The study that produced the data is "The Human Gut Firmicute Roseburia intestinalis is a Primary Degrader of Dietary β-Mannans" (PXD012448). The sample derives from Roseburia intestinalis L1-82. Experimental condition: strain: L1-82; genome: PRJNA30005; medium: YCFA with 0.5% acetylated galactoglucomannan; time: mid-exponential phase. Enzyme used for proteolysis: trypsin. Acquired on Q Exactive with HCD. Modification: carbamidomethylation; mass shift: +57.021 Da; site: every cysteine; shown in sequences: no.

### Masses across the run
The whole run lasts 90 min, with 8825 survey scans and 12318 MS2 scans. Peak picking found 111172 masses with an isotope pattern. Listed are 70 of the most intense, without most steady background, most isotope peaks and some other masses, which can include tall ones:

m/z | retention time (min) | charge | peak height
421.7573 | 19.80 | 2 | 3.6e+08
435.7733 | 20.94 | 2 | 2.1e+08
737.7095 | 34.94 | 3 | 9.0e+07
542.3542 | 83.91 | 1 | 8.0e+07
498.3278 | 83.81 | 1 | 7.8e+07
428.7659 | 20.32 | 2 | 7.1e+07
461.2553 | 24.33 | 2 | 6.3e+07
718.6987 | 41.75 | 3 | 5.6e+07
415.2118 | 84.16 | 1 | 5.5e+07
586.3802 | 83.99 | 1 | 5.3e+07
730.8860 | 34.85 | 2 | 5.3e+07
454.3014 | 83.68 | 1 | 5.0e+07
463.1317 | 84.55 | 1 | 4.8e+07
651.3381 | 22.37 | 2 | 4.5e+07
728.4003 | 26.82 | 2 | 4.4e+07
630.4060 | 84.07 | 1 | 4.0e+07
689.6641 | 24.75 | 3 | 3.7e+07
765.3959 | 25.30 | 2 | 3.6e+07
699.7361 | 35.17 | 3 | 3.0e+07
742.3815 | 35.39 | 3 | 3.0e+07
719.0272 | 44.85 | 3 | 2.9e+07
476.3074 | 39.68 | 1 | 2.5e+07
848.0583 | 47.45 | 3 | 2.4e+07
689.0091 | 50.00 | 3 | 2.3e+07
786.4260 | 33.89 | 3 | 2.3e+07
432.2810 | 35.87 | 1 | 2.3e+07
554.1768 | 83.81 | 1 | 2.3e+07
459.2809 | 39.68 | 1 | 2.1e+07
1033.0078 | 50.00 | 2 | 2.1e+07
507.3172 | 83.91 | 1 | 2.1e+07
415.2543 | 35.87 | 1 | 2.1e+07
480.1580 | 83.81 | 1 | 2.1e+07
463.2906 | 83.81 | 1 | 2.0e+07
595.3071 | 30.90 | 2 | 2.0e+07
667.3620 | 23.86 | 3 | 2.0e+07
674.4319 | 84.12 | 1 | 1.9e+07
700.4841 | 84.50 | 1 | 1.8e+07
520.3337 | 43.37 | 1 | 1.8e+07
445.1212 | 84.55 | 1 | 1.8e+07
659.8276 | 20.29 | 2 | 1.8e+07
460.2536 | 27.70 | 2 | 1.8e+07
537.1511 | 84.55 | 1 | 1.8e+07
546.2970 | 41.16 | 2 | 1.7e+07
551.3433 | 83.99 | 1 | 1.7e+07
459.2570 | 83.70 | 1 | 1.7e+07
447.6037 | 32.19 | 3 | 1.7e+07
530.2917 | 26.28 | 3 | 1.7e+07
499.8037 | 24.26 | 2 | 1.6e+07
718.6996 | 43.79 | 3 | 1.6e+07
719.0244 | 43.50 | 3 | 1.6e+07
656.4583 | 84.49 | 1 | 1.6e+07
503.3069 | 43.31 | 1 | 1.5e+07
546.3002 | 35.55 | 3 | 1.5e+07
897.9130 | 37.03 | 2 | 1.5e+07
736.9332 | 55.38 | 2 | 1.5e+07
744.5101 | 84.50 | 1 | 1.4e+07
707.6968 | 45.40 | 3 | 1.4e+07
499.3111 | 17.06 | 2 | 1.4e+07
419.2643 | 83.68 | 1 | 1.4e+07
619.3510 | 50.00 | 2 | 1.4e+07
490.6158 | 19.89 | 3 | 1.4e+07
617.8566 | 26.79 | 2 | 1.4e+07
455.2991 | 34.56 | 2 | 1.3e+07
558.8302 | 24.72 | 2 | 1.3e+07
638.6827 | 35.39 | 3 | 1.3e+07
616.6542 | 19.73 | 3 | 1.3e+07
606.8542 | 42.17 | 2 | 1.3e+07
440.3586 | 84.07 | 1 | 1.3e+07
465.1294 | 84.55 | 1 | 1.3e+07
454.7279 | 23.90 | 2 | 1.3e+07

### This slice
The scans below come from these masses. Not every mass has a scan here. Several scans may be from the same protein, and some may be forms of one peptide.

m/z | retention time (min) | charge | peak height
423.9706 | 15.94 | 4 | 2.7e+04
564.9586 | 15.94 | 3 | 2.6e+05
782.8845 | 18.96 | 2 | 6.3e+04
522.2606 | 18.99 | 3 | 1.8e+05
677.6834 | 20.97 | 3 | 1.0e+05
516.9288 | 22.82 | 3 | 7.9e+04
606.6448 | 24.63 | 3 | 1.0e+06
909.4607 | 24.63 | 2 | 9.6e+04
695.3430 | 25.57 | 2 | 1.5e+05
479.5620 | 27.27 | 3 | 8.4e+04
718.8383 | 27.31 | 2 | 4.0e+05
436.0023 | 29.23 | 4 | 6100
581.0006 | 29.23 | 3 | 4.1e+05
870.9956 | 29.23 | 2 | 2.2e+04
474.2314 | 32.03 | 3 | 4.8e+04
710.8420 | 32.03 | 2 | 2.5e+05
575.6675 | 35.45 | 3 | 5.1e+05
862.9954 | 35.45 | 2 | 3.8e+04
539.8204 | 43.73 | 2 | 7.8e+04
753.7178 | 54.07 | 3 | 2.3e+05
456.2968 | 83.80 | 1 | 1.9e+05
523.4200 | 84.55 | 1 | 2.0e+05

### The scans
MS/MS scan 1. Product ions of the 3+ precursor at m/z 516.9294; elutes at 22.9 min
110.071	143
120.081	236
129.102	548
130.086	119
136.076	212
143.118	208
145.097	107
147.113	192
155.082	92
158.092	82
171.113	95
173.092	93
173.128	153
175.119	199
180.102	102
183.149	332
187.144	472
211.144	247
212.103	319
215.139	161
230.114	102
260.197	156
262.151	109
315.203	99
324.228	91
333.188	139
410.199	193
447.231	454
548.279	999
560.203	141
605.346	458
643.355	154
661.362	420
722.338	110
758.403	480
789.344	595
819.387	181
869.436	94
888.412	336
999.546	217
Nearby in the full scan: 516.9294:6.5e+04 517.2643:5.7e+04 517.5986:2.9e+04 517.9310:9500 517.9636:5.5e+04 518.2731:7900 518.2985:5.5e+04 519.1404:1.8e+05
Peptide call: KMGLEDDVLTNASR, probability 99%
Annotation:
158.092 → y1-NH3
175.119 → y1
262.151 → y2
333.188 → y3
447.231 → y4
548.279 → y5
643.355 → y6-H2O
661.362 → y6
789.344 → b7
888.412 → b8

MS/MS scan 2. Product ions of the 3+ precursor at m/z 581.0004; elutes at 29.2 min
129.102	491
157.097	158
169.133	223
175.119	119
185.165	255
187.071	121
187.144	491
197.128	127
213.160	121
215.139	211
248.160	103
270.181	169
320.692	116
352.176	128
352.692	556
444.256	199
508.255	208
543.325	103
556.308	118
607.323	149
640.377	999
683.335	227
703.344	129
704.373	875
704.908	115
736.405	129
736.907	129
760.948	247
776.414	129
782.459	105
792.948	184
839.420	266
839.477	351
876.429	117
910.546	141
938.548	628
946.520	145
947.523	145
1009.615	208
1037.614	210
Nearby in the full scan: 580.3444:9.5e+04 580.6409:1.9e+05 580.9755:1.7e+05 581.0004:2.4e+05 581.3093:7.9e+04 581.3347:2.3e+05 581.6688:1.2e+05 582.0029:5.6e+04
Peptide call: GVINLRGEVVPVM(+15.99)SVR, probability 99%
Annotation:
129.102 → a2
157.097 → b2
169.133 → internal VP-CO
175.119 → y1
185.165 → internal VI-CO
187.071 → internal GE
197.128 → internal VP
213.160 → internal VI
270.181 → b3
320.692 → y6-CH4SO(2+)
352.692 → y6(2+)
444.256 → y4-CH4SO
508.255 → y4
543.325 → y5-CH4SO
607.323 → y5
640.377 → y6-CH4SO
704.373 → y6
736.405 → y13(2+)
736.907 → y13(2+)+i
760.948 → y14-CH4SO(2+)
792.948 → y14(2+)
839.477 → b8
910.546 → a9
938.548 → b9
1009.615 → a10
1037.614 → b10

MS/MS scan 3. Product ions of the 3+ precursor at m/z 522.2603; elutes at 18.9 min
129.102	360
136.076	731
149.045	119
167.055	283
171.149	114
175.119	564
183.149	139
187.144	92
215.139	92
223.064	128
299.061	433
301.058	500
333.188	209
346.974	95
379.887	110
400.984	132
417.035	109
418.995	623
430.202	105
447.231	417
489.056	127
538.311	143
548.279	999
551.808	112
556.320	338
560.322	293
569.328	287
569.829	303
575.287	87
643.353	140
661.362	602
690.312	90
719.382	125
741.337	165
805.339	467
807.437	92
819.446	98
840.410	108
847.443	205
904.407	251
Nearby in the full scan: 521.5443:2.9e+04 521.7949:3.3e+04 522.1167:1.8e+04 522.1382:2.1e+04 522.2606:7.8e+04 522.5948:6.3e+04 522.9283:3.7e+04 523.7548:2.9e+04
Compared with scan 1, the neutral mass is about 15.99 Da heavier. The peaks in common include that scan's y1, y3, y4, y5 and y6. Moved by the same mass: scan 1's b7 to 805.339, b8 to 904.407.
Peptide call: KM(+15.99)GLEDDVLTNASR, probability 99%
Annotation:
175.119 → y1
333.188 → y3
430.202 → y4-NH3
447.231 → y4
548.279 → y5
575.287 → b5
643.353 → y6-H2O
661.362 → y6
690.312 → b6
741.337 → b7-CH4SO
805.339 → b7
840.410 → b8-CH4SO
904.407 → b8

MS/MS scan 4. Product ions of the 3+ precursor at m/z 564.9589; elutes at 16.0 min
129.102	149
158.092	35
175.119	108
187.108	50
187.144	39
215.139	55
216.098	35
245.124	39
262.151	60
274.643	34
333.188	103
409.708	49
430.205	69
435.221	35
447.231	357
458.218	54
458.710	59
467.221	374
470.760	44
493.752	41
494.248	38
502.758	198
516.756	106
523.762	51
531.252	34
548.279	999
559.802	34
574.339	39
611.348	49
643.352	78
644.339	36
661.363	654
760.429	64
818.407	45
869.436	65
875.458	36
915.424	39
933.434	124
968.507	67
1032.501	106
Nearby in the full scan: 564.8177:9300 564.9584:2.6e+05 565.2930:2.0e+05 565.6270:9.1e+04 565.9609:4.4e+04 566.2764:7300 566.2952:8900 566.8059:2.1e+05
Relative to scan 3, the neutral mass is about 128.10 Da heavier. Shared peaks include that scan's y1, y3, y4, y5 and y6. Moved by the same mass: that scan's b6 to 818.407 (b7 here), b7 to 933.434 (b8 here), b8 to 1032.501 (b9 here).
Peptide call: KKM(+15.99)GLEDDVLTNASR, probability 99%
Annotation:
129.102 → b2(2+)
158.092 → y1-NH3
175.119 → y1
187.144 → internal LT-CO
215.139 → internal LT
216.098 → internal TN
245.124 → y2-NH3
262.151 → y2
274.643 → y5(2+)
333.188 → y3
409.708 → b7(2+)
430.205 → y4-NH3
447.231 → y4
458.218 → b8-H2O(2+)
458.710 → b8-NH3(2+)
467.221 → b8(2+)
516.756 → b9(2+)
531.252 → y5-NH3
548.279 → y5
574.339 → b5
643.352 → y6-H2O
644.339 → y6-NH3
661.363 → y6
760.429 → y7
818.407 → b7
869.436 → b8-CH4SO
875.458 → y8
915.424 → b8-H2O
933.434 → b8
968.507 → b9-CH4SO
1032.501 → b9

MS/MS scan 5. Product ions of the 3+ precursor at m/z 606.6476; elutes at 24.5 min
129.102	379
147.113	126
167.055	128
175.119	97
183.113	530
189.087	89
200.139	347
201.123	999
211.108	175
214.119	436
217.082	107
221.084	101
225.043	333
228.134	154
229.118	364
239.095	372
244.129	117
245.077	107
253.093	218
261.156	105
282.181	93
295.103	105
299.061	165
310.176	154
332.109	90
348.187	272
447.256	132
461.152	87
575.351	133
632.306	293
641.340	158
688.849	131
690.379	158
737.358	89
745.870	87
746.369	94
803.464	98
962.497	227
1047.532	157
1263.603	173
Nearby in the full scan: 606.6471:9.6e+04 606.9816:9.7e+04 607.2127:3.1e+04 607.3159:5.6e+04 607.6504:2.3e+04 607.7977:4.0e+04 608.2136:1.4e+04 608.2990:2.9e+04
Peptide call: EVVNLSEDEIDKVSNK, probability 99%
Annotation:
129.102 → y1-H2O
147.113 → y1
189.087 → internal SE-CO
200.139 → internal NL-CO
201.123 → a2
211.108 → b2-H2O
214.119 → internal VN
217.082 → internal SE
228.134 → internal NL
229.118 → b2
244.129 → y2-NH3
245.077 → internal ED
261.156 → y2
310.176 → b3-H2O
332.109 → internal SED
348.187 → y3
447.256 → y4
461.152 → internal SEDE
575.351 → y5
632.306 → y11(2+)
688.849 → y12(2+)
690.379 → y6
737.358 → y13-NH3(2+)
745.870 → y13(2+)
746.369 → y13(2+)+i
803.464 → y7
1047.532 → y9
1263.603 → y11

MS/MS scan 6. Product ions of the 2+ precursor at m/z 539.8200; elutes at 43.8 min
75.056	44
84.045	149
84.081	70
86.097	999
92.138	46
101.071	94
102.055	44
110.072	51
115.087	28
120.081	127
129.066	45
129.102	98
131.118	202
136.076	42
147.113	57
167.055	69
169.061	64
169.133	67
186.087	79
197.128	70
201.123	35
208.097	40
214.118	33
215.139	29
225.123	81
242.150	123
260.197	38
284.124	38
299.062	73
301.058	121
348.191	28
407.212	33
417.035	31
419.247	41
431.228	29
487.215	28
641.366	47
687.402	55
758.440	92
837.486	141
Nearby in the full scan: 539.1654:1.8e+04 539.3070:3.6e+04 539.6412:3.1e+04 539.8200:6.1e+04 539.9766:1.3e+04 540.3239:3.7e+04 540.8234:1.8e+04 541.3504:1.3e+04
Peptide call: LQPVSFLFK, probability 90%
Annotation:
84.045 → imm. Q-NH3
84.081 → imm. K-NH3
86.097 → imm. L/I
101.071 → imm. Q
120.081 → imm. F
129.102 → y1-H2O
147.113 → y1
169.133 → internal PV-CO
197.128 → internal PV
225.123 → b2-NH3
242.150 → b2
348.191 → internal SFL
419.247 → y7(2+)
431.228 → internal PVSF
641.366 → y5
837.486 → y7

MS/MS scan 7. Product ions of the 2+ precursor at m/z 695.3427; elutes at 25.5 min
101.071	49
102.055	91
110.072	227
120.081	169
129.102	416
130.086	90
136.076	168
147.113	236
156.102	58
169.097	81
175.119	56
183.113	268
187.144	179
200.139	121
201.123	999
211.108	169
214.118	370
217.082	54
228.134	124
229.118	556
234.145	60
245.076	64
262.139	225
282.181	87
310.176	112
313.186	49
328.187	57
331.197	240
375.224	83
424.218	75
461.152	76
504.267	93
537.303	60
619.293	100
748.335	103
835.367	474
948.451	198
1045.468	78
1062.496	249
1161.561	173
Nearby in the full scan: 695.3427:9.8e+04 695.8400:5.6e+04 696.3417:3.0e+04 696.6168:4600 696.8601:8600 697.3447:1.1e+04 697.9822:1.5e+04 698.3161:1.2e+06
Relative to scan 5, this peptide measures about 428.25 Da lighter. Recurring here: scan 5's b2 and y1. Shifted by that mass: that scan's y7 to 375.224 (y3 here), y9 to 619.293 (y5 here), y11 to 835.367 (y7 here).
Peptide call: EVVNLSEDEIDK, probability 99%
Annotation:
102.055 → a1
129.102 → y1-H2O
130.086 → y1-NH3
147.113 → y1
200.139 → internal NL-CO
201.123 → a2
211.108 → b2-H2O
214.118 → internal VN
217.082 → internal SE
228.134 → internal NL
229.118 → b2
245.076 → internal ED
262.139 → y2
310.176 → b3-H2O
313.186 → internal VVN
328.187 → b3
375.224 → y3
424.218 → b4-H2O
461.152 → internal SEDE
504.267 → y4
537.303 → b5-H2O
619.293 → y5
748.335 → y6
835.367 → y7
948.451 → y8
1045.468 → y9-NH3
1062.496 → y9
1161.561 → y10

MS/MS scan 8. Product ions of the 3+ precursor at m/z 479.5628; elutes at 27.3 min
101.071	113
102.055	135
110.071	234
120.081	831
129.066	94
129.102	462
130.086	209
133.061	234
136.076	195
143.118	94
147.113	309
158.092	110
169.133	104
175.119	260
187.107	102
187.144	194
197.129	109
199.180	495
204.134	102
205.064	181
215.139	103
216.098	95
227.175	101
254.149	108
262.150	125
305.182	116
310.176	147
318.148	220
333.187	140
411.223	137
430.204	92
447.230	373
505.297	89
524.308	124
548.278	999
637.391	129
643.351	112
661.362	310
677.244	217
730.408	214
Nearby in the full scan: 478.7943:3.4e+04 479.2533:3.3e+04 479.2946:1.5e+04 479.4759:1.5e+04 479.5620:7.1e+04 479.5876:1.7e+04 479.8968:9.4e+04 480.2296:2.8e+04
Against scan 3, the neutral mass is about 128.09 Da lighter. Recurring here: that scan's y1, y3, y4, y5 and y6. Moved by the same mass: that scan's b7 to 677.244 (b6 here).
Peptide call: M(+15.99)GLEDDVLTNASR, probability 99%
Annotation:
102.055 → imm. E
158.092 → y1-NH3
175.119 → y1
205.064 → b2
254.149 → b3-CH4SO
262.150 → y2
318.148 → b3
333.187 → y3
430.204 → y4-NH3
447.230 → y4
548.278 → y5
643.351 → y6-H2O
661.362 → y6
677.244 → b6

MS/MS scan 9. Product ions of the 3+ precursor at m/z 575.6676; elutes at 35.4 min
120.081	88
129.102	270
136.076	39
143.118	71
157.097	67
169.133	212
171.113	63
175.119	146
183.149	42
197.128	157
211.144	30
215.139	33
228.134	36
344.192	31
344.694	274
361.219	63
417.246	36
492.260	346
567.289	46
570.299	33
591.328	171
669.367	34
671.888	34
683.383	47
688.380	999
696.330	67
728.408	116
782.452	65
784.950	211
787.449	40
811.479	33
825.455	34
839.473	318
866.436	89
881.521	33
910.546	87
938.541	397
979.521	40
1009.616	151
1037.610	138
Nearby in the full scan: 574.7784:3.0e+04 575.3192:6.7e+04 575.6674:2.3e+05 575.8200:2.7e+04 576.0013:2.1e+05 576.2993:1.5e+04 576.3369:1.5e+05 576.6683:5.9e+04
Relative to scan 2, the neutral mass is about 16.00 Da lighter. Recurring here: that scan's b2, b8, b9, b10 and y1. Shifted by that mass, divided by the ion's charge: that scan's y4 to 492.260, y5 to 591.328, y6 to 688.380, y6(2+) to 344.694, y13(2+) to 728.408.
Peptide call: GVINLRGEVVPVMSVR, probability 99%
Annotation:
129.102 → a2
157.097 → b2
169.133 → internal VP-CO
175.119 → y1
197.128 → internal VP
228.134 → internal IN
344.192 → y3-NH3
344.694 → y6(2+)
361.219 → y3
492.260 → y4
591.328 → y5
688.380 → y6
728.408 → y13(2+)
784.950 → y14(2+)
787.449 → y7
811.479 → a8
839.473 → b8
910.546 → a9
938.541 → b9
1009.616 → a10
1037.610 → b10

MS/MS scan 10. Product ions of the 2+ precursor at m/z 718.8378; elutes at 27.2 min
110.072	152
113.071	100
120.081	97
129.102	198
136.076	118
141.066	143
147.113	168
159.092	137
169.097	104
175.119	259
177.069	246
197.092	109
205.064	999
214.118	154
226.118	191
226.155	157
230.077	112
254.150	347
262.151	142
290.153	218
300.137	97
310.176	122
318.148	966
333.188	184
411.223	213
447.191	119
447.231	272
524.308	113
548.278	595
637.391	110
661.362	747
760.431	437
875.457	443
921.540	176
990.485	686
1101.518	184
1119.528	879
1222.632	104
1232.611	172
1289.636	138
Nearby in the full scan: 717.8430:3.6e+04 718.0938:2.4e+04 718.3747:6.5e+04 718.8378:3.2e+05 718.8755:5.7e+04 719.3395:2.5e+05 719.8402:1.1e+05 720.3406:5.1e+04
The same neutral mass as scan 8, at another charge and at about the same time. The peaks in common include that scan's b2, b3, y1, y2, y3, y4, y5 and y6.
Peptide call: M(+15.99)GLEDDVLTNASR, probability 99%
Annotation:
141.066 → b2-CH4SO
175.119 → y1
177.069 → a2
205.064 → b2
254.150 → b3-CH4SO
262.151 → y2
290.153 → a3
300.137 → b3-H2O
318.148 → b3
333.188 → y3
447.191 → b4
447.231 → y4
548.278 → y5
661.362 → y6
760.431 → y7
875.457 → y8
990.485 → y9
1101.518 → y10-H2O
1119.528 → y10
1232.611 → y11
1289.636 → y12

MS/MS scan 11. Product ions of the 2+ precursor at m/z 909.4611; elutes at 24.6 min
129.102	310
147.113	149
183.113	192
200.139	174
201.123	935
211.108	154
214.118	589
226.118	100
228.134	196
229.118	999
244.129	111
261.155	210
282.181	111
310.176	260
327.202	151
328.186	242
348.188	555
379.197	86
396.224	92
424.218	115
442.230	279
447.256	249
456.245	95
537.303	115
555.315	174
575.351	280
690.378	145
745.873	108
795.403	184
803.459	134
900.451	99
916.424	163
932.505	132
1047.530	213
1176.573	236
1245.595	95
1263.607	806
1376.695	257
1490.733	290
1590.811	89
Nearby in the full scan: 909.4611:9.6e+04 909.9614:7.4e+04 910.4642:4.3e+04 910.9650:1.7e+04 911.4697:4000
Same neutral mass as scan 5, at another charge and at about the same time. Shared peaks include that scan's y3, y4, y5, y6, y7, y9, y11 and y13(2+).
Peptide call: EVVNLSEDEIDKVSNK, probability 99%
Annotation:
129.102 → y1-H2O
147.113 → y1
200.139 → internal NL-CO
201.123 → a2
211.108 → b2-H2O
214.118 → internal VN
228.134 → internal NL
229.118 → b2
244.129 → y2-NH3
261.155 → y2
310.176 → b3-H2O
327.202 → internal VNL
328.186 → b3
348.188 → y3
424.218 → b4-H2O
442.230 → b4
447.256 → y4
537.303 → b5-H2O
555.315 → b5
575.351 → y5
690.378 → y6
745.873 → y13(2+)
795.403 → y14(2+)
803.459 → y7
900.451 → precursor-H2O(2+)
932.505 → y8
1047.530 → y9
1176.573 → y10
1245.595 → y11-H2O
1263.607 → y11
1376.695 → y12
1490.733 → y13

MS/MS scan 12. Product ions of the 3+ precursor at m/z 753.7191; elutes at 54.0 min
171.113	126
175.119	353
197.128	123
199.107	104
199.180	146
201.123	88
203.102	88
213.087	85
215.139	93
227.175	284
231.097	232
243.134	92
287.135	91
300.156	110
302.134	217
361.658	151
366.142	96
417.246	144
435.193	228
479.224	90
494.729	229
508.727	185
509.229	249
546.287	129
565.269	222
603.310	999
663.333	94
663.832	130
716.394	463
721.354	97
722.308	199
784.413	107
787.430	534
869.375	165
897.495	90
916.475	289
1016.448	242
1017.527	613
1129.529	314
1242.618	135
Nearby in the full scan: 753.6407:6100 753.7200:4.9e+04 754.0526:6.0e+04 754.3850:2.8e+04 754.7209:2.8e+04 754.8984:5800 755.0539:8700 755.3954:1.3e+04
Peptide call: TPEQEHFFLITEALGEIER, probability 99%
Annotation:
171.113 → a2
175.119 → y1
197.128 → internal IT-H2O
199.107 → b2
199.180 → internal LI-CO
203.102 → internal TE-CO
213.087 → internal TE-H2O
215.139 → internal IT
227.175 → internal LI
231.097 → internal TE
243.134 → internal EI
287.135 → y2-NH3
300.156 → a3
302.134 → internal TEA
361.658 → b6(2+)
417.246 → y3
435.193 → b7(2+)
508.727 → b8(2+)
546.287 → y4
565.269 → b9(2+)
603.310 → y5
663.333 → b11-H2O(2+)
663.832 → b11-H2O(2+)+i
716.394 → y6
722.308 → b6
787.430 → y7
869.375 → b7
916.475 → y8
1016.448 → b8
1017.527 → y9
1129.529 → b9
1242.618 → b10

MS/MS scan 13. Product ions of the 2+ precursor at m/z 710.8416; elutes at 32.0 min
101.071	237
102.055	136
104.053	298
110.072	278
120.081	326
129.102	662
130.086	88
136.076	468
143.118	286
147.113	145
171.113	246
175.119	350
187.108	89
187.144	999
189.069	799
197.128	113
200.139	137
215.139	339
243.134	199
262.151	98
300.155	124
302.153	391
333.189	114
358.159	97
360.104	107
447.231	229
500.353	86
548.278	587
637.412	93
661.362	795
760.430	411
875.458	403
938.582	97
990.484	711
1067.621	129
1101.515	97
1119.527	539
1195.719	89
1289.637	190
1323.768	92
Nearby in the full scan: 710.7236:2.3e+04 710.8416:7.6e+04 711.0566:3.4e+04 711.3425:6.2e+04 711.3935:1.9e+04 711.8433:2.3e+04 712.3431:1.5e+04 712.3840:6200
Relative to scan 10, this peptide measures about 15.99 Da lighter. Recurring here: that scan's y4, y5, y6, y7, y8, y9, y10 and y12. Shifted by that mass: scan 10's b2 to 189.069, b3 to 302.153.
Peptide call: MGLEDDVLTNASR, probability 99%
Annotation:
102.055 → imm. E
104.053 → imm. M
143.118 → internal GL-CO
171.113 → internal GL
175.119 → y1
187.144 → internal LT-CO
189.069 → b2
197.128 → internal LT-H2O
215.139 → internal LT
243.134 → internal LE
262.151 → y2
300.155 → internal GLE
302.153 → b3
333.189 → y3
358.159 → internal LED
360.104 → internal EDD
447.231 → y4
548.278 → y5
661.362 → y6
760.430 → y7
875.458 → y8
990.484 → y9
1101.515 → y10-H2O
1119.527 → y10
1289.637 → y12

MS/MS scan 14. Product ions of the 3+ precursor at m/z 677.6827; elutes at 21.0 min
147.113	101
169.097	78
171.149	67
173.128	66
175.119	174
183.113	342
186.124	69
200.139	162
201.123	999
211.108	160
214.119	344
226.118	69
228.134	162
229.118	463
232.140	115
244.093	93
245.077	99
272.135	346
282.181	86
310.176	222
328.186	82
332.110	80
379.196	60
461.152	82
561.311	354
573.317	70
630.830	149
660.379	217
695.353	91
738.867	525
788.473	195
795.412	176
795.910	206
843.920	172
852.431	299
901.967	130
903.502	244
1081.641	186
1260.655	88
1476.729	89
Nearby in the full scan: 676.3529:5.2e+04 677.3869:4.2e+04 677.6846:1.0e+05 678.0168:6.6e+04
Compared with scan 5, this peptide measures about 213.11 Da heavier. Recurring here: scan 5's b2. Moved by the same mass, divided by the ion's charge: that scan's y5 to 788.473 (y7 here), y6 to 903.502 (y8 here), y9 to 1260.655 (y11 here), y11 to 1476.729 (y13 here), y11(2+) to 738.867 (y13(2+) here).
Peptide call: EVVNLSEDEIDKVSNKGR, probability 99%
Annotation:
175.119 → y1
186.124 → internal KG
200.139 → internal NL-CO
201.123 → a2
211.108 → b2-H2O
214.119 → internal VN
228.134 → internal NL
229.118 → b2
232.140 → y2
245.077 → internal ED
310.176 → b3-H2O
328.186 → b3
332.110 → internal SED
461.152 → internal SEDE
561.311 → y5
573.317 → y10(2+)
630.830 → y11(2+)
660.379 → y6
695.353 → y12(2+)
738.867 → y13(2+)
788.473 → y7
795.412 → y14(2+)
795.910 → y14(2+)+i
843.920 → y15-NH3(2+)
852.431 → y15(2+)
901.967 → y16(2+)
903.502 → y8
1260.655 → y11
1476.729 → y13

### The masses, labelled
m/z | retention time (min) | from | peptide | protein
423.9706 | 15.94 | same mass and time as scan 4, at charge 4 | KKM(+15.99)GLEDDVLTNASR | CheW-like protein (C7GBT3)
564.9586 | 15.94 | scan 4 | KKM(+15.99)GLEDDVLTNASR | CheW-like protein (C7GBT3)
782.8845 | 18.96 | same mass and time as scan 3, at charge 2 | KM(+15.99)GLEDDVLTNASR | CheW-like protein (C7GBT3)
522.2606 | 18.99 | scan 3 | KM(+15.99)GLEDDVLTNASR | CheW-like protein (C7GBT3)
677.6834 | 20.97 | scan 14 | EVVNLSEDEIDKVSNKGR | CheW-like protein (C7GBT3)
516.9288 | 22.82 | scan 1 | KMGLEDDVLTNASR | CheW-like protein (C7GBT3)
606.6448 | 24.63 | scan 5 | EVVNLSEDEIDKVSNK | CheW-like protein (C7GBT3)
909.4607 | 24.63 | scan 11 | EVVNLSEDEIDKVSNK | CheW-like protein (C7GBT3)
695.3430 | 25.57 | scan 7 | EVVNLSEDEIDK | CheW-like protein (C7GBT3)
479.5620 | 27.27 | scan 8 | M(+15.99)GLEDDVLTNASR | CheW-like protein (C7GBT3)
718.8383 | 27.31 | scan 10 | M(+15.99)GLEDDVLTNASR | CheW-like protein (C7GBT3)
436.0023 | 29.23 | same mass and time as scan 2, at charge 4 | GVINLRGEVVPVM(+15.99)SVR | CheW-like protein (C7GBT3)
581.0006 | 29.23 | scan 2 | GVINLRGEVVPVM(+15.99)SVR | CheW-like protein (C7GBT3)
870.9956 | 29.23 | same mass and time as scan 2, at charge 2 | GVINLRGEVVPVM(+15.99)SVR | CheW-like protein (C7GBT3)
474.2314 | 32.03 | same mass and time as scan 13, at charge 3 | MGLEDDVLTNASR | CheW-like protein (C7GBT3)
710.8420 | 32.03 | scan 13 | MGLEDDVLTNASR | CheW-like protein (C7GBT3)
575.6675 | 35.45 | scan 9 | GVINLRGEVVPVMSVR | CheW-like protein (C7GBT3)
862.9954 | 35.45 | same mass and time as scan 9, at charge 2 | GVINLRGEVVPVMSVR | CheW-like protein (C7GBT3)
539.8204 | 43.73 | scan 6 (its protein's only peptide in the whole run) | LQPVSFLFK | Peptidase S74 domain-containing protein (A0AAQ2UBQ9) (rests on one peptide)
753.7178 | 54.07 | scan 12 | TPEQEHFFLITEALGEIER | Zinc-ribbon domain-containing protein (C7GAT5)
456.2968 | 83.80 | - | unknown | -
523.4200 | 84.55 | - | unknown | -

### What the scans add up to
- Scans 1, 2, 3, 4, 5, 7, 8, 9, 10, 11, 13 and 14: 7 peptides of CheW-like protein (cheW_2, C7GBT3). These scans cover residues 54-84 and 105-122 of its 148 residues.